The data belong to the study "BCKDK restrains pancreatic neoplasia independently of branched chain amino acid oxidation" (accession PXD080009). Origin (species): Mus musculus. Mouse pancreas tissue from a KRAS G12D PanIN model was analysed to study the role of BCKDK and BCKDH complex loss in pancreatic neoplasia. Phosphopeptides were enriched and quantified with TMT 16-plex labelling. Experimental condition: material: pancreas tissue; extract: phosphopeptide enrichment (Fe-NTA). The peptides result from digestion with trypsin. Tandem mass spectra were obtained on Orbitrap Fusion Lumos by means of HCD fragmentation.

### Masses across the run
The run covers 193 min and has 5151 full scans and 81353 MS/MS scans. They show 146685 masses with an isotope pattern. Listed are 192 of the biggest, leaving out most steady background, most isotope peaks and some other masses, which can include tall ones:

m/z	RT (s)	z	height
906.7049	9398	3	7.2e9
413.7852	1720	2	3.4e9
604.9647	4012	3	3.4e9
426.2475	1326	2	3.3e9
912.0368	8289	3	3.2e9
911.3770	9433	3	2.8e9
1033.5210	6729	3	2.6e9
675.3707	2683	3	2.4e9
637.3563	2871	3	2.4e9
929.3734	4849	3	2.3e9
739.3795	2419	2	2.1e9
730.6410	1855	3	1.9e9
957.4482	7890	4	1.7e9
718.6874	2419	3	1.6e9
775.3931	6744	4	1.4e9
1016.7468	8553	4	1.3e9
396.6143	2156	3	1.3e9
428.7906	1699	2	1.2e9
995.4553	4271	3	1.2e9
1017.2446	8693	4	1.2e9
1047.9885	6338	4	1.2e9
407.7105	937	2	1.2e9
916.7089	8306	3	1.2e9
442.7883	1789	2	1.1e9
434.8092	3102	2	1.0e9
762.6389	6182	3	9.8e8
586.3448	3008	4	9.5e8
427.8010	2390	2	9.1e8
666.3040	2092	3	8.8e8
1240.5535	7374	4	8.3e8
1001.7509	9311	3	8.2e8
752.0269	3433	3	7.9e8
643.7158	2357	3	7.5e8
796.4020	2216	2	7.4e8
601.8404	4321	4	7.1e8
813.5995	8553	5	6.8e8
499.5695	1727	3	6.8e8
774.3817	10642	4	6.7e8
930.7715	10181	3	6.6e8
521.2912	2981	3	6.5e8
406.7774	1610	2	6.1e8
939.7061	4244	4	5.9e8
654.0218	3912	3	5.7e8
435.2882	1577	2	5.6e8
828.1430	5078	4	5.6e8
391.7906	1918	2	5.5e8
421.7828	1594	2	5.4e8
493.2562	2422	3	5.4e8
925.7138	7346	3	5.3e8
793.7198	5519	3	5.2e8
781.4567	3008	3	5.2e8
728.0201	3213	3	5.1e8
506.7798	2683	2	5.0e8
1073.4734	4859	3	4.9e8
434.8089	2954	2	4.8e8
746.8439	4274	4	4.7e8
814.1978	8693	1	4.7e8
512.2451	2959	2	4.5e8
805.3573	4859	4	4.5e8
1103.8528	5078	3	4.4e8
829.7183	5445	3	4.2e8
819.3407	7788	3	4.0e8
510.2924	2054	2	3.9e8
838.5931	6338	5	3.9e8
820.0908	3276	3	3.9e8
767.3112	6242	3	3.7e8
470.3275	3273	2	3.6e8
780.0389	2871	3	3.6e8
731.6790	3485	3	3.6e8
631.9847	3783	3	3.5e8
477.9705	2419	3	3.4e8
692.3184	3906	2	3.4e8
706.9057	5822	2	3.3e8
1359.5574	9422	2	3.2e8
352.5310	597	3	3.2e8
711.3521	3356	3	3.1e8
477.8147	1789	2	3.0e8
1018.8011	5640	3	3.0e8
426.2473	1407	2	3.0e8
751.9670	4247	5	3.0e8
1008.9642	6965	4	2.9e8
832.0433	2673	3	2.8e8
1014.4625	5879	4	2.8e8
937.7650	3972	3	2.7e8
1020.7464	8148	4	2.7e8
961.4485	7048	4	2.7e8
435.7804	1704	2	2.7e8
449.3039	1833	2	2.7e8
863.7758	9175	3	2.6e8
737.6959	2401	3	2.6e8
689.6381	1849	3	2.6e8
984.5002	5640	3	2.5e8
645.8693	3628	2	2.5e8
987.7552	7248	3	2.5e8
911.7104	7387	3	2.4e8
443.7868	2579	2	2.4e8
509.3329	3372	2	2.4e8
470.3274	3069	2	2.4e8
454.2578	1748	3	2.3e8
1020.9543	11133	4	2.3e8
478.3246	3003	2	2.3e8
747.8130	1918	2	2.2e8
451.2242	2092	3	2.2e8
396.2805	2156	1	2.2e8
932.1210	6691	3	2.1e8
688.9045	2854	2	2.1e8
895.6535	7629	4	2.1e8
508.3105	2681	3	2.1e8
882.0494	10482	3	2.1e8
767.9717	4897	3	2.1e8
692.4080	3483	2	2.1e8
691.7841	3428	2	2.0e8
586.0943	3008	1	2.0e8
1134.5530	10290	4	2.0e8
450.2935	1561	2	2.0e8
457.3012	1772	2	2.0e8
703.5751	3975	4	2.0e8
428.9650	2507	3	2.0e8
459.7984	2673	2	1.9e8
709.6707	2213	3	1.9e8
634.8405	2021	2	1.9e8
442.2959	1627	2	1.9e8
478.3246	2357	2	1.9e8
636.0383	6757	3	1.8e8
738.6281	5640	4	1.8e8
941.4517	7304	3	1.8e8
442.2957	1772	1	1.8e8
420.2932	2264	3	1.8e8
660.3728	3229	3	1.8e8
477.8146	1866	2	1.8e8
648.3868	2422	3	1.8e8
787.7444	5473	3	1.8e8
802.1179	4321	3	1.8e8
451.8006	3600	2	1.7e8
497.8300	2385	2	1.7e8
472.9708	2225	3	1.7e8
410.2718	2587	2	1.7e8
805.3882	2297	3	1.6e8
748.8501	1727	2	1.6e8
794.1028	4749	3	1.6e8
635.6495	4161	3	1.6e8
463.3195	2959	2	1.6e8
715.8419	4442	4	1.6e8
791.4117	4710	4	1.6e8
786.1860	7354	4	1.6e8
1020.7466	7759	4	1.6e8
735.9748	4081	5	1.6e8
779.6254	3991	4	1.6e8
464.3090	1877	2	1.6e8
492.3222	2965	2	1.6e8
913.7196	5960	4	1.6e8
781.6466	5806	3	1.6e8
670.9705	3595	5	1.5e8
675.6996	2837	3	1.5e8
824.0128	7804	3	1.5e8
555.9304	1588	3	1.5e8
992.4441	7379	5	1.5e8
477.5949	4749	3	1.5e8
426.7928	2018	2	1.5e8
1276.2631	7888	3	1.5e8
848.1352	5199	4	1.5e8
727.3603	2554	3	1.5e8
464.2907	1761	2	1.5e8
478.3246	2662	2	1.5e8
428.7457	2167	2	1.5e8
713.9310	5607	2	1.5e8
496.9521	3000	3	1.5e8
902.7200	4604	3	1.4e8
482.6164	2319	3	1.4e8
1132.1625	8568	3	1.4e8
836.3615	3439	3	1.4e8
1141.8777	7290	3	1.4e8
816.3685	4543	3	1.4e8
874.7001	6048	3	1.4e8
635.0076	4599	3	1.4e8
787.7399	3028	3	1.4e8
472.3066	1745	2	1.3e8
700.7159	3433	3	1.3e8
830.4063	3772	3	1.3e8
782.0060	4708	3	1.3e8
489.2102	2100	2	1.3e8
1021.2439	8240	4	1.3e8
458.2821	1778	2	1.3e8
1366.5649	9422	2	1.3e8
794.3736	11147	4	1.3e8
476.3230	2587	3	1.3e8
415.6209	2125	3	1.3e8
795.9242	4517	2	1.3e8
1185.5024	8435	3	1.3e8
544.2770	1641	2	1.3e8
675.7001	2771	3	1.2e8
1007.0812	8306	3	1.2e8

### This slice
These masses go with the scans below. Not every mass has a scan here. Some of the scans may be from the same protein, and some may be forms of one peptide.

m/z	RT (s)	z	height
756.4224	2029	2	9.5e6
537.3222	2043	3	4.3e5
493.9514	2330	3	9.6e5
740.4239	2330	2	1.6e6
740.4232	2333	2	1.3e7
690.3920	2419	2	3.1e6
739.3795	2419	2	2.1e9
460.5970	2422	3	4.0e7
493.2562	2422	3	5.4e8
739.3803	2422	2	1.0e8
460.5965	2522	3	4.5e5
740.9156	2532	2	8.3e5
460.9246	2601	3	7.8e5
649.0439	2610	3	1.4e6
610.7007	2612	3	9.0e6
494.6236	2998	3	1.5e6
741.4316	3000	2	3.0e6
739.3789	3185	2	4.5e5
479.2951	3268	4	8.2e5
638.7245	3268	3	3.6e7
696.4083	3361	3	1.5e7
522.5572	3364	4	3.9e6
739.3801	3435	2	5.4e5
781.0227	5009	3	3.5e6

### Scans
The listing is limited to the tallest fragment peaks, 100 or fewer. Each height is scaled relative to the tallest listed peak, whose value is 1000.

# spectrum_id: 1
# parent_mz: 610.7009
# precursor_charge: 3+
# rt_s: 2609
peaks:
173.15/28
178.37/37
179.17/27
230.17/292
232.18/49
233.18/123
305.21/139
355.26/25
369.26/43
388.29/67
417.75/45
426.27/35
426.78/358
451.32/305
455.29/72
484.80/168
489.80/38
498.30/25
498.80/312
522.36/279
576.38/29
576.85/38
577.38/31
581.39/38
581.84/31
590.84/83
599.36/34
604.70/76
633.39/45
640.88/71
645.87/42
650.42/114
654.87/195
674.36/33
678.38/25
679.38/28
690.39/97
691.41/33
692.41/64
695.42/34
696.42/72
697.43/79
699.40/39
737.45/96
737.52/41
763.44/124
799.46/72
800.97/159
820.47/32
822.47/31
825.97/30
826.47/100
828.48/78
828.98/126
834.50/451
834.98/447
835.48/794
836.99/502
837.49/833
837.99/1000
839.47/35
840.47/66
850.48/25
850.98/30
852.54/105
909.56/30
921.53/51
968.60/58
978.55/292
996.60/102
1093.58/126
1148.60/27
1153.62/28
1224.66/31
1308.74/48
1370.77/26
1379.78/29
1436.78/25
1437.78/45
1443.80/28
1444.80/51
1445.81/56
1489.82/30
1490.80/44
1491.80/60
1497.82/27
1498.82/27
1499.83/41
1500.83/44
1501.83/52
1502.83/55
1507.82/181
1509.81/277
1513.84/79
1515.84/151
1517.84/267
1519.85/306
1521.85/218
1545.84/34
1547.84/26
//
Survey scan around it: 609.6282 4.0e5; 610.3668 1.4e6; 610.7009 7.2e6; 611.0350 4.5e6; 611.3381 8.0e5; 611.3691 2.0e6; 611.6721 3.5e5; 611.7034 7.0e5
Fragment matches: y1 = 451.32 | y2 = 522.36 | y3 = 650.42 | y4 = 737.45 | y5 = 834.50 | y5^2+ = 417.75 | y6 = 921.53 | y7 = 978.55 | y8 = 1093.58 | b1 = 737.52 | b1^2+ = 369.26 | b2 = 852.54 | b2^2+ = 426.78 | b3 = 909.56 | b3^2+ = 455.29 | b4 = 996.60 | b4^2+ = 498.80 | b6^2+ = 590.84 | b7 = 1308.74 | b7^2+ = 654.87 | b8 = 1379.78 | b8^2+ = 690.39 | y3-NH3 = 633.39 | b4-H2O^2+ = 489.80 | b6-H2O^2+ = 581.84 | b7-H2O^2+ = 645.87 | a4 = 968.60 | parent-H2O^3+ = 604.70 | intact tag = 305.21
Hits:
1. (+304.21)-K(+304.21)DGSPSQAK(+304.21): 99%

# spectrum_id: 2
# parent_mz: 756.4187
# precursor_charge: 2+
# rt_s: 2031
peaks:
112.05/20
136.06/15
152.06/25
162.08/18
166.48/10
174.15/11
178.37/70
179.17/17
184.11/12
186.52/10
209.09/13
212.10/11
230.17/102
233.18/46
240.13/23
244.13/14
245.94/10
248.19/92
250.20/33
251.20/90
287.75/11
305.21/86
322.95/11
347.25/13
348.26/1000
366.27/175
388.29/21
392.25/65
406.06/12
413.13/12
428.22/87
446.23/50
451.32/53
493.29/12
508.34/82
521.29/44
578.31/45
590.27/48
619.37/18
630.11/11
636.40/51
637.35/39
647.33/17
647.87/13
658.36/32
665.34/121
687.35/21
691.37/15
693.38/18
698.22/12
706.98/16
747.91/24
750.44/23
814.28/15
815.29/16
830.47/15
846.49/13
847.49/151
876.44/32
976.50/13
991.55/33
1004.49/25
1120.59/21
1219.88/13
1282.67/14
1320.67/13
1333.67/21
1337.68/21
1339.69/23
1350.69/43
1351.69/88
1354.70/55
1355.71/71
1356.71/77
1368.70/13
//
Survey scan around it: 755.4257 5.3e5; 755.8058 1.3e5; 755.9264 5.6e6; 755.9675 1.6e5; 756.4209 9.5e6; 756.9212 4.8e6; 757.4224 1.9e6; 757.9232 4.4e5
Fragment matches: y1 = 451.32 | y2 = 508.34 | y3 = 636.40 | y4 = 750.44 | y5 = 847.49 | y7 = 991.55 | y8 = 1120.59 | b1 = 392.25 | b2 = 521.29 | b3 = 578.31 | b4 = 665.34 | b6 = 876.44 | b7 = 1004.49 | y3-NH3 = 619.37 | y5-NH3 = 830.47 | b4-H2O = 647.33 | a2 = 493.29 | a4 = 637.35 | a7 = 976.50 | parent-NH3^2+ = 747.91 | intact tag = 305.21
Hits:
1. (+304.21)-SEGSPNQGK(+304.21): 99%

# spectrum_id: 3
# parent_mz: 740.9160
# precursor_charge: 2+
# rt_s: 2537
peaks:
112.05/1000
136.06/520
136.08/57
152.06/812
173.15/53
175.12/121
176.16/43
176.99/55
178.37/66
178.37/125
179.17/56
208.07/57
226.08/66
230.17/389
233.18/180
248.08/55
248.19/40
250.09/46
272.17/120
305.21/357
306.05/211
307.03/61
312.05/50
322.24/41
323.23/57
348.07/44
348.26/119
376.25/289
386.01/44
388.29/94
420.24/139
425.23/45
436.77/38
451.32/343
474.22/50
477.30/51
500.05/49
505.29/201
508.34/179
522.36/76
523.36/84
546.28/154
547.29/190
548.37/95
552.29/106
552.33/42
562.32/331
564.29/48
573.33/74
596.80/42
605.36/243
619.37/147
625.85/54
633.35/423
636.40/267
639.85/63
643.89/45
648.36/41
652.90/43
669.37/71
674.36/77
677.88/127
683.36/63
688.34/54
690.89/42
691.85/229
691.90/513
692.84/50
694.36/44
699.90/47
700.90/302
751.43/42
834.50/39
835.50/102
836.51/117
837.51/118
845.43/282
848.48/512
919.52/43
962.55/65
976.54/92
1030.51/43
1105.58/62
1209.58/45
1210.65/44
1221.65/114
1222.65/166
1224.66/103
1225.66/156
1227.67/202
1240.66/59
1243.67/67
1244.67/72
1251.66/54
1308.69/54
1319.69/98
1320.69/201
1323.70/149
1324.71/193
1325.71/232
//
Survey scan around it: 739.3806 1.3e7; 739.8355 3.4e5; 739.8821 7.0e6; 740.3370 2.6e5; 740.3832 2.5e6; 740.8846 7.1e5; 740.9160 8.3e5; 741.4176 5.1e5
Fragment matches: y1 = 451.32 | y2 = 508.34 | y3 = 636.40 | y4 = 751.43 | y5 = 848.48 | y6 = 919.52 | y7 = 976.54 | y8 = 1105.58 | b1 = 376.25 | b2 = 505.29 | b3 = 562.32 | b4 = 633.35 | b6 = 845.43 | b8 = 1030.51 | y3-NH3 = 619.37 | a1 = 348.26 | a2 = 477.30 | a4 = 605.36 | intact tag = 305.21
Hits:
1. (+304.21)-AEGAPN(+0.98)QGK(+304.21): 99%

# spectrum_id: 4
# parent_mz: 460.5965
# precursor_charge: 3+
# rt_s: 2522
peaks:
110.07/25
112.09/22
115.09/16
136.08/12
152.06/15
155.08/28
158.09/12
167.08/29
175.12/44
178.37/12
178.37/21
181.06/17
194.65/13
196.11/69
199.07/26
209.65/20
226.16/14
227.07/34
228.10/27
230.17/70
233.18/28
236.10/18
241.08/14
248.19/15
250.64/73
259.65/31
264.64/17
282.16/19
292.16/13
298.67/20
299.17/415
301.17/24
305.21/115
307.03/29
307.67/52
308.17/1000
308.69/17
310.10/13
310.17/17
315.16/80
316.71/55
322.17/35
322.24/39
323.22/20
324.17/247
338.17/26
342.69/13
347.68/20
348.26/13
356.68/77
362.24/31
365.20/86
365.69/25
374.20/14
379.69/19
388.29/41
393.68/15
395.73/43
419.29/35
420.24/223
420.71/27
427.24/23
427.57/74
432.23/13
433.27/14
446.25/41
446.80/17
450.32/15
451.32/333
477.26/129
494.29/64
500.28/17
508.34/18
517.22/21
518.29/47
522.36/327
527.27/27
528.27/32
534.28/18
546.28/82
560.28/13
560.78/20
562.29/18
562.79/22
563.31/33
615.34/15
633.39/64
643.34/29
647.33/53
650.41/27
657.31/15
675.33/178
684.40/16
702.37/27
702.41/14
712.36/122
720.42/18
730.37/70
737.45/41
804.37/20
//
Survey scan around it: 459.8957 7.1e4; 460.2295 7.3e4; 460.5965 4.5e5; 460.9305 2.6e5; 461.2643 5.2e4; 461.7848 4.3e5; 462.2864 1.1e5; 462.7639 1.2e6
Compared with scan 1, the neutral mass is about 450.31 Da lighter. Shared peaks include that scan's y1, y2, y3 and y4. Shifted by that mass: scan 1's b4 to 546.28 (b3 here).
Fragment matches: y1 = 451.32 | y1^2+ = 226.16 | y2 = 522.36 | y3 = 650.41 | y4 = 737.45 | b1 = 420.24 | b2 = 477.26 | b3 = 546.28 | b4 = 643.34 | b5 = 730.37 | y3-NH3 = 633.39 | y4-NH3 = 720.42 | b3-H2O = 528.27 | b5-H2O = 712.36 | a3 = 518.29 | a4 = 615.34 | a5 = 702.37 | intact tag = 305.21
Hits:
1. (+304.21)-DGS(-18.01)PSQAK(+304.21): 90%

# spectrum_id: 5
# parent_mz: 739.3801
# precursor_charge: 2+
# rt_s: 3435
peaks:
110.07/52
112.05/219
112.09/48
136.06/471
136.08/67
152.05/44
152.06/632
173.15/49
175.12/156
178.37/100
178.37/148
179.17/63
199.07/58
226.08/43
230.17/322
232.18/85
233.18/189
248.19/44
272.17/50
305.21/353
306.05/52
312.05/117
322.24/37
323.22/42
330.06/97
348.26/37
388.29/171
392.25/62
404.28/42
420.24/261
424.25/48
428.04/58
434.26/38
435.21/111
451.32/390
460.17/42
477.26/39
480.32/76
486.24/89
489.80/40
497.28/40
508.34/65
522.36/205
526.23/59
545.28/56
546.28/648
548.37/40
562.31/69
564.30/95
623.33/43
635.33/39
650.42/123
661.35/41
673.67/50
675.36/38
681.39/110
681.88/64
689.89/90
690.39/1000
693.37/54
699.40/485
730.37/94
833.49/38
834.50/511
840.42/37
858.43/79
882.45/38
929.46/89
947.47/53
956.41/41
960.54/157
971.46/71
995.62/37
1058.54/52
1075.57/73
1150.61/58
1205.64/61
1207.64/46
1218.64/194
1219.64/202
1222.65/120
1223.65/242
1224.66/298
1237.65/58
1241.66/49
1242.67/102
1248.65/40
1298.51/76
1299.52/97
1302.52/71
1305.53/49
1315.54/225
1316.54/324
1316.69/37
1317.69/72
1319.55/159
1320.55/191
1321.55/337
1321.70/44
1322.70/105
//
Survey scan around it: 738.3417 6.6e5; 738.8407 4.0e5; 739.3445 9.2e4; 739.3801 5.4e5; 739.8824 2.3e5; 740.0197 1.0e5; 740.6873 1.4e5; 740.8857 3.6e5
Relative to scan 4, this peptide measures about 97.98 Da heavier. Recurring here: scan 4's b1, b2, y1, y2 and y3.
Fragment matches: y1 = 451.32 | y2 = 522.36 | y3 = 650.42 | y5 = 834.50 | b1 = 420.24 | b2 = 477.26 | b6 = 956.41 | y7-H3PO4 = 960.54 | b3-H3PO4 = 546.28 | b6-H3PO4 = 858.43 | b7-H3PO4 = 929.46 | a1 = 392.25 | parent-H3PO4^2+ = 690.39 | parent-H2O^2+ = 730.37 | intact tag = 305.21
Hits:
1. (+304.21)-DGS(+79.97)PSQAK(+304.21): 90%
2. (+304.21)-DGSPS(+79.97)QAK(+304.21): 10%

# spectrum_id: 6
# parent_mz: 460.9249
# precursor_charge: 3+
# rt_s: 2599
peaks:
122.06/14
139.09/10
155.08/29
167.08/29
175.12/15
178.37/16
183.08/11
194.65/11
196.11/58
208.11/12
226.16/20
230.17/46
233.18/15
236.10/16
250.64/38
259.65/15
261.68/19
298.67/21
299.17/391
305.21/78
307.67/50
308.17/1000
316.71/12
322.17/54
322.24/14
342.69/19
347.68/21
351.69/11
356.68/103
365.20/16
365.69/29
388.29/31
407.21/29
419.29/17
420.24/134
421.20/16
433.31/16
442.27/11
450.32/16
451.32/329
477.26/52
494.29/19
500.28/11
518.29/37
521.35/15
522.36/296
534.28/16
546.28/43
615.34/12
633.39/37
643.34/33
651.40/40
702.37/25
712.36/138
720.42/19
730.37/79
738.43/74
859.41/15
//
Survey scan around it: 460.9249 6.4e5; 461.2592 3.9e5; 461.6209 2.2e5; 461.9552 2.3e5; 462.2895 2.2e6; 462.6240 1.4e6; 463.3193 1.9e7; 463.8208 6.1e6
Relative to scan 4, the neutral mass is about 0.99 Da heavier. The peaks in common include scan 4's b1, b2, y1, y1^2+ and y2.
Fragment matches: y1 = 451.32 | y1^2+ = 226.16 | y2 = 522.36 | y2^2+ = 261.68 | y3 = 633.39 | y4 = 720.42 | b1 = 420.24 | b2 = 477.26 | b6 = 859.41 | y1-H2O = 433.31 | b3-H2O = 546.28 | b4-H2O = 643.34 | b5-H2O = 730.37 | intact tag = 305.21
Hits:
1. (+304.21)-DGSPSQ(-17.03)AK(+304.21): 75%

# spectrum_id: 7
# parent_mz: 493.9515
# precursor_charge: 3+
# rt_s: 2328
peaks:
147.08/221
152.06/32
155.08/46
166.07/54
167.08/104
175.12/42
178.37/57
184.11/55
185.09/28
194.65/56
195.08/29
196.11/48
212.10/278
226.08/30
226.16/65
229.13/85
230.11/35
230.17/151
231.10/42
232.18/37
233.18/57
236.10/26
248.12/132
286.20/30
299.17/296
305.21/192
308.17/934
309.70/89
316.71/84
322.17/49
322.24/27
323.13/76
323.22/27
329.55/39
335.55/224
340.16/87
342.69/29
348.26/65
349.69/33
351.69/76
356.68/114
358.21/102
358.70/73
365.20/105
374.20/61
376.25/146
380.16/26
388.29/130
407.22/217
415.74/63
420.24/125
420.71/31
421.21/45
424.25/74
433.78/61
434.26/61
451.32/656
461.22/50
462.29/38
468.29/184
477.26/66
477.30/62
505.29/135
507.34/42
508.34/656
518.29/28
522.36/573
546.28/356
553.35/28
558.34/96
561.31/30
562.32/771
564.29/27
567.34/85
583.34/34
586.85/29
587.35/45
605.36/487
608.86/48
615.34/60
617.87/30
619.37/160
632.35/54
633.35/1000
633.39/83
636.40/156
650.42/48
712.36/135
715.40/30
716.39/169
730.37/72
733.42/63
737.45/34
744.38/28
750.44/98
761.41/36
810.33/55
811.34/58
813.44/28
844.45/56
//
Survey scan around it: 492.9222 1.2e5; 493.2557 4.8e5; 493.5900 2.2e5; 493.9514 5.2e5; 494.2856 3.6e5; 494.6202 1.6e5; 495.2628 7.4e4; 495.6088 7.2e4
Against scan 3, this peptide measures about 0.98 Da lighter. The peaks in common include that scan's b1, b2, b3, b4, y1, y2 and y3. Shifted by that mass: that scan's b6 to 844.45, y4 to 750.44.
Fragment matches: y1 = 451.32 | y1^2+ = 226.16 | y2 = 508.34 | y3 = 636.40 | y4 = 750.44 | y5^2+ = 424.25 | b1 = 376.25 | b2 = 505.29 | b3 = 562.32 | b4 = 633.35 | b6 = 844.45 | y3-NH3 = 619.37 | y4-NH3 = 733.42 | y5-NH3^2+ = 415.74 | b4-H2O = 615.34 | a1 = 348.26 | a2 = 477.30 | a4 = 605.36 | int(PNQ) = 340.16 | intact tag = 305.21
Hits:
1. (+304.21)-AEGAPNQGK(+304.21): 99%

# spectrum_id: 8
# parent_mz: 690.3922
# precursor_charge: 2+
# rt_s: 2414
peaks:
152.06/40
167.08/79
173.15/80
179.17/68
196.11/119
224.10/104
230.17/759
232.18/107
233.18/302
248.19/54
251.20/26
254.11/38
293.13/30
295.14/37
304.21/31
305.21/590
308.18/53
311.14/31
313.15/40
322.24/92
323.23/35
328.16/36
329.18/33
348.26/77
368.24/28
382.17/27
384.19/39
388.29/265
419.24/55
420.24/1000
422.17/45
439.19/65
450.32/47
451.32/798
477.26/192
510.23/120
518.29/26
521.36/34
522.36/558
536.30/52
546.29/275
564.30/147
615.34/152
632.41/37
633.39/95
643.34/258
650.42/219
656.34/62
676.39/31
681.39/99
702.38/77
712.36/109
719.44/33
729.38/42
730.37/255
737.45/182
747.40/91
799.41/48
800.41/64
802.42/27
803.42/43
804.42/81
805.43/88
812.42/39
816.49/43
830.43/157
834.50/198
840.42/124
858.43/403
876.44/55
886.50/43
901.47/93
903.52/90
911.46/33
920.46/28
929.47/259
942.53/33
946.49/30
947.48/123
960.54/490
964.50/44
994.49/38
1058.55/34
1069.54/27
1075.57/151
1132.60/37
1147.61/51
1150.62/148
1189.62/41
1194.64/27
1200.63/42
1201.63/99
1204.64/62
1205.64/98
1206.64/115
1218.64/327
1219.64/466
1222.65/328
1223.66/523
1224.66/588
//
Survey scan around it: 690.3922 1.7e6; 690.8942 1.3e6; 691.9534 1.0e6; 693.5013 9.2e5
Same neutral mass as scan 4, at another charge, but 2 min earlier. The peaks in common include scan 4's b2, b3, b4, b5, y1, y2, y3 and y4.
Fragment matches: y1 = 451.32 | y2 = 522.36 | y3 = 650.42 | y4 = 737.45 | y5 = 834.50 | y6 = 903.52 | y7 = 960.54 | b1 = 420.24 | b2 = 477.26 | b3 = 546.29 | b4 = 643.34 | b5 = 730.37 | b6 = 858.43 | b7 = 929.47 | y3-H2O = 632.41 | y3-NH3 = 633.39 | y4-H2O = 719.44 | y5-H2O = 816.49 | y6-NH3 = 886.50 | y7-H2O = 942.53 | b5-H2O = 712.36 | b6-H2O = 840.42 | b7-H2O = 911.46 | a3 = 518.29 | a4 = 615.34 | a5 = 702.38 | a6 = 830.43 | a7 = 901.47 | parent-H2O^2+ = 681.39 | int(S(-18.01)P) = 167.08 | int(GS(-18.01)P) = 224.10 | int(S(-18.01)PS) = 254.11 | int(PSQ-H2O) = 295.14 | int(GS(-18.01)PS) = 311.14 | int(PSQ) = 313.15 | int(S(-18.01)PSQ) = 382.17 | int(PSQA) = 384.19 | intact tag = 305.21
Hits:
1. (+304.21)-DGS(-18.01)PSQAK(+304.21): 85%

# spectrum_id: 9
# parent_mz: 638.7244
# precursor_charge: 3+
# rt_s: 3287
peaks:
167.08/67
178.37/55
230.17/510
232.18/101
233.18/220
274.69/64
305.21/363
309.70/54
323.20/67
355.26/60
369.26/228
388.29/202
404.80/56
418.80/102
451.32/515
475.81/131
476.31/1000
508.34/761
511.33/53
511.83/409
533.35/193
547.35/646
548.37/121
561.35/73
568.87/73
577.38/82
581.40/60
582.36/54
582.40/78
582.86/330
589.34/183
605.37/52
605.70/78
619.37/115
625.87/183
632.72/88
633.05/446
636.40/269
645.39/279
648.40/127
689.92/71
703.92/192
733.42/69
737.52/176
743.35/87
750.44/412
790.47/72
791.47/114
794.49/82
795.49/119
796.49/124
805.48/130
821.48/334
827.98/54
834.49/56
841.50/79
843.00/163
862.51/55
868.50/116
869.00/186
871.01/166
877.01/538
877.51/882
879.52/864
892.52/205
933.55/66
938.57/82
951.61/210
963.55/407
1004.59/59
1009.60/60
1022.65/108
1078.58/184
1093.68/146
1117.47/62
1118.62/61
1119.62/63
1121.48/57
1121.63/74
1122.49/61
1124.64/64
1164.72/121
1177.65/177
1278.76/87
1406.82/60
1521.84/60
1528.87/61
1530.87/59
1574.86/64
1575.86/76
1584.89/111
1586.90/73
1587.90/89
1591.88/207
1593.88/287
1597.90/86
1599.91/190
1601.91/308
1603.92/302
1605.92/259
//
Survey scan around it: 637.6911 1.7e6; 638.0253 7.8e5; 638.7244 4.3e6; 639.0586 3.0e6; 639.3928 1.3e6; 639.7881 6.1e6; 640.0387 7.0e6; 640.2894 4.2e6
Fragment matches: y1 = 451.32 | y2 = 508.34 | y3 = 636.40 | y4 = 750.44 | y5 = 821.48 | y6 = 892.52 | y7 = 963.55 | y8 = 1078.58 | y9 = 1177.65 | b1 = 737.52 | b1^2+ = 369.26 | b2^2+ = 418.80 | b3 = 951.61 | b3^2+ = 476.31 | b4 = 1022.65 | b4^2+ = 511.83 | b5 = 1093.68 | b5^2+ = 547.35 | b6 = 1164.72 | b6^2+ = 582.86 | b7 = 1278.76 | b8 = 1406.82 | b8^2+ = 703.92 | y3-NH3 = 619.37 | y4-NH3 = 733.42 | parent-H2O^3+ = 632.72 | parent-NH3^3+ = 633.05 | intact tag = 305.21
Hits:
1. (+304.21)-K(+304.21)VDAAANQGK(+304.21): 99%

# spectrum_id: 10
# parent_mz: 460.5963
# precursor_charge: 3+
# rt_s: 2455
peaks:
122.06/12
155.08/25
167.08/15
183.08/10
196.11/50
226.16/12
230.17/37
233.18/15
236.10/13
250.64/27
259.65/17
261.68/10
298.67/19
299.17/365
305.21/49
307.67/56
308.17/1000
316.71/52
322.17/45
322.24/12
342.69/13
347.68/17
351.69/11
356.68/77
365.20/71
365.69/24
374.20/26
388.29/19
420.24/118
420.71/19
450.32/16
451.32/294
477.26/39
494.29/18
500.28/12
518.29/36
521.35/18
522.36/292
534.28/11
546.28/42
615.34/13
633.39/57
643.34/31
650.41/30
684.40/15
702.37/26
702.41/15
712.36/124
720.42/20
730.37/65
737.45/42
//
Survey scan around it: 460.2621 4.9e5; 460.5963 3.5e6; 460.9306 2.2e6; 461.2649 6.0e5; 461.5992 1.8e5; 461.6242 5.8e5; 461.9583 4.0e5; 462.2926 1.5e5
Same precursor as scan 4. The peaks in common include scan 4's b3, b4, b5, y1, y1^2+, y2, y3 and y4.
Fragment matches: y1 = 451.32 | y1^2+ = 226.16 | y2 = 522.36 | y2^2+ = 261.68 | y3 = 650.41 | y4 = 737.45 | b1 = 420.24 | b2 = 477.26 | b3 = 546.28 | b4 = 643.34 | b5 = 730.37 | y3-NH3 = 633.39 | y4-NH3 = 720.42 | b5-H2O = 712.36 | a3 = 518.29 | a4 = 615.34 | a5 = 702.37 | intact tag = 305.21
Hits:
1. (+304.21)-DGS(-18.01)PSQAK(+304.21): 90%

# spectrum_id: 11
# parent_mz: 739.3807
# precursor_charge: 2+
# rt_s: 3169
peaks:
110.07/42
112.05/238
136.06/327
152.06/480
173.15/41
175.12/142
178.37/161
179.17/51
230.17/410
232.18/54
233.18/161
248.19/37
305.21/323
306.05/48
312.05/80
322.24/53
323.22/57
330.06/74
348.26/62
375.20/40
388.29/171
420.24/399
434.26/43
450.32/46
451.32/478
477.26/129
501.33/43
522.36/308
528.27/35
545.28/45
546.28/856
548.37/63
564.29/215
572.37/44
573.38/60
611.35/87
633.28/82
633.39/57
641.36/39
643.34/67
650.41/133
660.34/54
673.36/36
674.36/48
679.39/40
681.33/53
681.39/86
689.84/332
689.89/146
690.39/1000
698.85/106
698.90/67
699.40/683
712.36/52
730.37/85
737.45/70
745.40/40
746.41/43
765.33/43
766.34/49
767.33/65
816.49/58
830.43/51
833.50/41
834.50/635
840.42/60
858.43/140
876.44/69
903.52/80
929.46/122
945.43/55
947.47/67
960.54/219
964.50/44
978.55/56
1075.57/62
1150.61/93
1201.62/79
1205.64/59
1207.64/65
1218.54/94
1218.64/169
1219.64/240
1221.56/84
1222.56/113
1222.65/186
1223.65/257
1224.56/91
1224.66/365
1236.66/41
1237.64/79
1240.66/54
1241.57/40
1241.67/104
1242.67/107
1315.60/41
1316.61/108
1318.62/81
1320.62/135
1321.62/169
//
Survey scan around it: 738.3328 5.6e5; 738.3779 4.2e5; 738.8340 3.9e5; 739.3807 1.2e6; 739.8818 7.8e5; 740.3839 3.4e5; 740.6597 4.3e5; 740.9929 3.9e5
The same precursor as scan 5, but 4 min earlier. The peaks in common include that scan's b1, b2, y1, y2, y3 and y5.
Fragment matches: y1 = 451.32 | y2 = 522.36 | y3 = 650.41 | y4 = 737.45 | y5 = 834.50 | b1 = 420.24 | b2 = 477.26 | y3-NH3 = 633.39 | y5-H2O = 816.49 | y6-H3PO4 = 903.52 | y7-H3PO4 = 960.54 | b3-H3PO4 = 546.28 | b4-H3PO4 = 643.34 | b6-H3PO4 = 858.43 | b7-H3PO4 = 929.46 | parent-H3PO4^2+ = 690.39 | parent-H2O^2+ = 730.37 | intact tag = 305.21
Hits:
1. (+304.21)-DGS(+79.97)PSQAK(+304.21): 98%

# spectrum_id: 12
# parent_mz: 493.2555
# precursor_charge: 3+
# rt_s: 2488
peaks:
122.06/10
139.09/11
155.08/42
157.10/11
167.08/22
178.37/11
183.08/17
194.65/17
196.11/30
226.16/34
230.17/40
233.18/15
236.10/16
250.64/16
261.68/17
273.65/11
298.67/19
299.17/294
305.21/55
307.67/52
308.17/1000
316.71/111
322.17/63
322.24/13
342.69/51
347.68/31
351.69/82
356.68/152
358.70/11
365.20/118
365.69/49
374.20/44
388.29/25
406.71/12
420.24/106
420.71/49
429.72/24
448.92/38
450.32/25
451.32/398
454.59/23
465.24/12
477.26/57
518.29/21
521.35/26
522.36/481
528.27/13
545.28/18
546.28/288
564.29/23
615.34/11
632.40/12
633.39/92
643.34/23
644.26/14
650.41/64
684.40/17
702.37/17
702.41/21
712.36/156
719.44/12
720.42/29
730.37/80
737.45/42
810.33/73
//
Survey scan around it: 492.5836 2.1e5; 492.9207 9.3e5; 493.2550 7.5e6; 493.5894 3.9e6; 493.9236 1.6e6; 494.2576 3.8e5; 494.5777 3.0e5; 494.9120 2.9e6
The same neutral mass as scan 5, in a different charge state, but 16 min earlier. Shared peaks include that scan's b1, b2, y1, y2 and y3.
Fragment matches: y1 = 451.32 | y1^2+ = 226.16 | y2 = 522.36 | y2^2+ = 261.68 | y3 = 650.41 | y4 = 737.45 | b1 = 420.24 | b2 = 477.26 | b3 = 644.26 | y3-H2O = 632.40 | y3-NH3 = 633.39 | y4-H2O = 719.44 | y4-NH3 = 720.42 | b3-H3PO4 = 546.28 | b4-H3PO4 = 643.34 | b5-H3PO4 = 730.37 | b5-H2O = 810.33 | intact tag = 305.21
Hits:
1. (+304.21)-DGS(+79.97)PSQAK(+304.21): 99%

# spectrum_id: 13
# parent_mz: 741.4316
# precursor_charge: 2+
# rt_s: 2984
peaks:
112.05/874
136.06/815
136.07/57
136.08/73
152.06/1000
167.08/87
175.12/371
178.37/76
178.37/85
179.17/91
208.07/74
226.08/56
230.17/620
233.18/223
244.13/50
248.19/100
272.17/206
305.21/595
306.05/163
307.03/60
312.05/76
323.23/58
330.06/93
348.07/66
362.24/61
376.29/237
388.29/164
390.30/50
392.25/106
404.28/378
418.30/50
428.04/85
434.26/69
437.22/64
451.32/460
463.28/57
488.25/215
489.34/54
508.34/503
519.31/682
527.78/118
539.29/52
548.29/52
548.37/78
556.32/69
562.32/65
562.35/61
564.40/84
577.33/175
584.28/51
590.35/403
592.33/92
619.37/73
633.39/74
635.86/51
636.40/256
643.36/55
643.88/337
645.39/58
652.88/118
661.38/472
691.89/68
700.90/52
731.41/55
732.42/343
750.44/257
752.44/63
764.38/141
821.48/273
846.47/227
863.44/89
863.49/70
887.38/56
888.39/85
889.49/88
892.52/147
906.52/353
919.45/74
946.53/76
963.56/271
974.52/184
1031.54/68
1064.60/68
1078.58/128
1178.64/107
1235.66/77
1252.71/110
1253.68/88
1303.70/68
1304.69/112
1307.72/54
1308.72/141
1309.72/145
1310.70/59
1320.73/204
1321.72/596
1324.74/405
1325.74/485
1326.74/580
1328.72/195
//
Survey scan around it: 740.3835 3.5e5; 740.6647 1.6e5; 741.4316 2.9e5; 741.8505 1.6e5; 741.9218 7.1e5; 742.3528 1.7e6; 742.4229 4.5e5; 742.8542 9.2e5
Compared with scan 9, this peptide measures about 432.30 Da lighter. Shared peaks include that scan's y1, y2, y3, y4, y5, y6, y7 and y8. Moved by the same mass: scan 9's b3 to 519.31 (b2 here), b4 to 590.35 (b3 here), b5 to 661.38 (b4 here), b6 to 732.42 (b5 here), b7 to 846.47 (b6 here).
Fragment matches: y1 = 451.32 | y2 = 508.34 | y3 = 636.40 | y4 = 750.44 | y5 = 821.48 | y6 = 892.52 | y7 = 963.56 | y8 = 1078.58 | b1 = 404.28 | b2 = 519.31 | b3 = 590.35 | b4 = 661.38 | b5 = 732.42 | b6 = 846.47 | b7 = 974.52 | b8 = 1031.54 | y3-NH3 = 619.37 | y7-NH3 = 946.53 | a1 = 376.29 | a3 = 562.35 | a4 = 633.39 | intact tag = 305.21
Hits:
1. (+304.21)-VDAAANQGK(+304.21): 99%
Probable co-eluting peptide: (+304.21)-SGQPGPVGPAGVR/2 at m/z 741.92, with y1 = 175.12 | y6 = 556.32 | b3 = 577.33 | y8 = 752.44 | y10 = 906.52 | b12 = 1308.72

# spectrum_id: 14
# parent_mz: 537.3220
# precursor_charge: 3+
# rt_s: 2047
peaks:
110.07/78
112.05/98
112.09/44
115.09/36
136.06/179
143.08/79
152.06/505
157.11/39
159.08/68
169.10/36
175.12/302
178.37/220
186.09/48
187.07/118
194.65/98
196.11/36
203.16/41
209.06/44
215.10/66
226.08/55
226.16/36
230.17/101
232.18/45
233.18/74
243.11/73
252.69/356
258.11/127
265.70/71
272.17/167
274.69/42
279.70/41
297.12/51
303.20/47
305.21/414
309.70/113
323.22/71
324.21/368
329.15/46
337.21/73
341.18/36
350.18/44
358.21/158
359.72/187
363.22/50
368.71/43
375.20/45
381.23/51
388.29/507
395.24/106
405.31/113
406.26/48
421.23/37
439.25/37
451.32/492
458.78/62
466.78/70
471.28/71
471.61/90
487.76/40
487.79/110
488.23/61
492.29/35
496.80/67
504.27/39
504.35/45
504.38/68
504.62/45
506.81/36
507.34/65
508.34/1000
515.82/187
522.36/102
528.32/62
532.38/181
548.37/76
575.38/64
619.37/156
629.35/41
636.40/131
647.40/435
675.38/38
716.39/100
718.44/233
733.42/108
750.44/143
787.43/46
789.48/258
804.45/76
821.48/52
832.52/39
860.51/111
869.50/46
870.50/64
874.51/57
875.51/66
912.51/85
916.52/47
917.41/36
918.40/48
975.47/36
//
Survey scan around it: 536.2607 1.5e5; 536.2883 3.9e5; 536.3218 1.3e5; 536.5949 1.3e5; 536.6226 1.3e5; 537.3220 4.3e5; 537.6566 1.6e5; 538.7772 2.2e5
Against scan 9, this peptide measures about 304.21 Da lighter. Shared peaks include scan 9's y1, y2, y3, y4 and y5. Moved by the same mass, divided by the ion's charge: scan 9's b3 to 647.40, b3^2+ to 324.21, b4 to 718.44, b4^2+ to 359.72, b5 to 789.48.
Fragment matches: y1 = 451.32 | y1^2+ = 226.16 | y2 = 508.34 | y3 = 636.40 | y4 = 750.44 | y5 = 821.48 | b2 = 532.38 | b3 = 647.40 | b3^2+ = 324.21 | b4 = 718.44 | b4^2+ = 359.72 | b5 = 789.48 | b5^2+ = 395.24 | b6 = 860.51 | y3-NH3 = 619.37 | y4-NH3 = 733.42 | y5-NH3 = 804.45 | a1 = 405.31 | a2 = 504.38 | a6 = 832.52 | int(DAA) = 258.11 | int(DAAA) = 329.15 | intact tag = 305.21
Hits:
1. K(+304.21)VDAAANQGK(+304.21): 75%
2. (+304.21)-KVDAAANQGK(+304.21): 20%

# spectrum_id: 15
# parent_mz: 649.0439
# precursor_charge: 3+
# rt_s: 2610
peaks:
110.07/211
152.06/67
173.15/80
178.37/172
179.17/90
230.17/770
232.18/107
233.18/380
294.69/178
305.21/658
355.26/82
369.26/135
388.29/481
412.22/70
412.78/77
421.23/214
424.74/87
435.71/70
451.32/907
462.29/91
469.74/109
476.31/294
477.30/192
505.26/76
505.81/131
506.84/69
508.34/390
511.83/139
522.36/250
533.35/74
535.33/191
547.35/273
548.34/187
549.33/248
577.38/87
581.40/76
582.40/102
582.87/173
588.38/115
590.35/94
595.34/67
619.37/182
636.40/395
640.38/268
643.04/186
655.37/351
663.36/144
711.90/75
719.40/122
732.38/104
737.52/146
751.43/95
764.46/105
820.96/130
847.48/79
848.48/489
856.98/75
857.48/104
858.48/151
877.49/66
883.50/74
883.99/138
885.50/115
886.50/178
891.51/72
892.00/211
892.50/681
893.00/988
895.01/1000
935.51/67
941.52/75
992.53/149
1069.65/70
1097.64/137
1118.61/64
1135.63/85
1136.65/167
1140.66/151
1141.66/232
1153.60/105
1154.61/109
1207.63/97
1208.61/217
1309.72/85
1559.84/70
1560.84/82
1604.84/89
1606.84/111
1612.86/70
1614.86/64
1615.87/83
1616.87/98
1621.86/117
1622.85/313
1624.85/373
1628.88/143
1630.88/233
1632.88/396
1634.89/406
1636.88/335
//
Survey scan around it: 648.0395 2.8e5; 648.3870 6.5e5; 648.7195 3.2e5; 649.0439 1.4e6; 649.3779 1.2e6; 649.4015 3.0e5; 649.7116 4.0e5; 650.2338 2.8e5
Compared with scan 2, this peptide measures about 433.29 Da heavier. Shared peaks include that scan's y1, y2 and y3. Moved by the same mass: scan 2's b6 to 1309.72 (b7 here).
Fragment matches: y1 = 451.32 | y2 = 508.34 | y3 = 636.40 | y4 = 751.43 | y5 = 848.48 | y5^2+ = 424.74 | y6 = 935.51 | y7 = 992.53 | y9 = 1208.61 | b1 = 737.52 | b1^2+ = 369.26 | b2^2+ = 412.78 | b3^2+ = 477.30 | b4^2+ = 505.81 | b5 = 1097.64 | b5^2+ = 549.33 | b7 = 1309.72 | b7^2+ = 655.37 | b8^2+ = 719.40 | y3-NH3 = 619.37 | a5 = 1069.65 | parent-H2O^3+ = 643.04 | intact tag = 305.21
Hits:
1. (+304.21)-K(+304.21)SEGSPN(+0.98)QGK(+304.21): 99%

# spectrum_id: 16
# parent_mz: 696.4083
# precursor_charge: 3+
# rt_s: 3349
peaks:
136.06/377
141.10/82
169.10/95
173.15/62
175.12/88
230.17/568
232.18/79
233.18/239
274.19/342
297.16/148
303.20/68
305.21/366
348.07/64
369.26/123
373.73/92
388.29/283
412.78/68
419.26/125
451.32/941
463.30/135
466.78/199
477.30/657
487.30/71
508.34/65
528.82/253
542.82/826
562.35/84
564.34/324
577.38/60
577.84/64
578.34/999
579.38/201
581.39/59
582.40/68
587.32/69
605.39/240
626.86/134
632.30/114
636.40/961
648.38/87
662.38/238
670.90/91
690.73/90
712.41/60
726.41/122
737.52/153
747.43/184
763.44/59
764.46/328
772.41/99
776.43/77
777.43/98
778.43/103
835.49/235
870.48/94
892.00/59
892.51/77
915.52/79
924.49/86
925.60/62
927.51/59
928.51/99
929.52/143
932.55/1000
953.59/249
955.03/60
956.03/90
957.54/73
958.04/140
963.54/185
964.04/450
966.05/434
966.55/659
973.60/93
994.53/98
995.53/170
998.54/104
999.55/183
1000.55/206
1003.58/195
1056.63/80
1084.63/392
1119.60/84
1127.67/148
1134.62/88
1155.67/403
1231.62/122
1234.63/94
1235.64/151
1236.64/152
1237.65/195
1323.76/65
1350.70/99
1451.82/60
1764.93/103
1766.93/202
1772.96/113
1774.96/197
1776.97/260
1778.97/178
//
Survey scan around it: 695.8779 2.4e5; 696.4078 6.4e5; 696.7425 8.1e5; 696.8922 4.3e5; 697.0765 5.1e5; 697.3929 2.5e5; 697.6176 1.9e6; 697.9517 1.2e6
Fragment matches: y1 = 451.32 | y2 = 579.38 | y3 = 636.40 | y4 = 764.46 | y5 = 835.49 | y6 = 932.55 | y6^2+ = 466.78 | y7 = 1003.58 | y8 = 1134.62 | y10 = 1350.70 | b1 = 737.52 | b1^2+ = 369.26 | b2^2+ = 412.78 | b3 = 953.59 | b3^2+ = 477.30 | b4 = 1084.63 | b4^2+ = 542.82 | b5 = 1155.67 | b5^2+ = 578.34 | b6^2+ = 626.86 | b7 = 1323.76 | b7^2+ = 662.38 | b8 = 1451.82 | b8^2+ = 726.41 | y2-NH3 = 562.35 | y4-NH3 = 747.43 | y6-NH3 = 915.52 | a3 = 925.60 | a4 = 1056.63 | a5 = 1127.67 | parent-NH3^3+ = 690.73 | int(AP-CO) = 141.10 | int(AP) = 169.10 | int(PAQ) = 297.16 | intact tag = 305.21
Hits:
1. (+304.21)-K(+304.21)SEMAPAQGQK(+304.21): 99%

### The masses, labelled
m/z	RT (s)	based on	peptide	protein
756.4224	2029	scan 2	(+304.21)-SEGSPNQGK(+304.21)	Rrbp1
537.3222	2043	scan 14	K(+304.21)VDAAANQGK(+304.21) (site uncertain)	Rrbp1
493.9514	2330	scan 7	(+304.21)-AEGAPNQGK(+304.21)	Rrbp1
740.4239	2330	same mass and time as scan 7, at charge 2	(+304.21)-AEGAPNQGK(+304.21)	Rrbp1
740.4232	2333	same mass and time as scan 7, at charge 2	(+304.21)-AEGAPNQGK(+304.21)	Rrbp1
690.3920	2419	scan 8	(+304.21)-DGS(-18.01)PSQAK(+304.21)	Rrbp1
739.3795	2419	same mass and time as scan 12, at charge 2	(+304.21)-DGS(+79.97)PSQAK(+304.21)	Rrbp1
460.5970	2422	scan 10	(+304.21)-DGS(-18.01)PSQAK(+304.21)	Rrbp1
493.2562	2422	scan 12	(+304.21)-DGS(+79.97)PSQAK(+304.21)	Rrbp1
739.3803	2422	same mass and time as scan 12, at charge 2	(+304.21)-DGS(+79.97)PSQAK(+304.21)	Rrbp1
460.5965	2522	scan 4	(+304.21)-DGS(-18.01)PSQAK(+304.21)	Rrbp1
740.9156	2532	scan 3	(+304.21)-AEGAPN(+0.98)QGK(+304.21)	Rrbp1
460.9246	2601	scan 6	(+304.21)-DGSPSQ(-17.03)AK(+304.21) (uncertain)	Rrbp1, if the peptide is right
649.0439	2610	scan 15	(+304.21)-K(+304.21)SEGSPN(+0.98)QGK(+304.21)	Rrbp1
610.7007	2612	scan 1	(+304.21)-K(+304.21)DGSPSQAK(+304.21)	Rrbp1
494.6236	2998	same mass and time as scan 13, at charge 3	(+304.21)-VDAAANQGK(+304.21)	Rrbp1
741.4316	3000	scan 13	(+304.21)-VDAAANQGK(+304.21)	Rrbp1
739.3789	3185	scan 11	(+304.21)-DGS(+79.97)PSQAK(+304.21)	Rrbp1
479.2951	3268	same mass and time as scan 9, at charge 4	(+304.21)-K(+304.21)VDAAANQGK(+304.21)	Rrbp1
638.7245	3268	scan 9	(+304.21)-K(+304.21)VDAAANQGK(+304.21)	Rrbp1
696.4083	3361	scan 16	(+304.21)-K(+304.21)SEMAPAQGQK(+304.21)	Rrbp1
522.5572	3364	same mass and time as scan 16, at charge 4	(+304.21)-K(+304.21)SEMAPAQGQK(+304.21)	Rrbp1
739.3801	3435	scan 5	(+304.21)-DGS(+79.97)PSQAK(+304.21) (site uncertain)	Rrbp1
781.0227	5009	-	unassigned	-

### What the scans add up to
- Scans 1, 2, 3, 4, 5, 7, 8, 9, 10, 11, 12, 13, 14, 15 and 16: 8 peptides of Ribosome-binding protein 1 (Rrbp1, Q99PL5). These scans cover residues 762-771, 773-781 and 783-812 of its 1605 residues. Scan 6 may belong here too.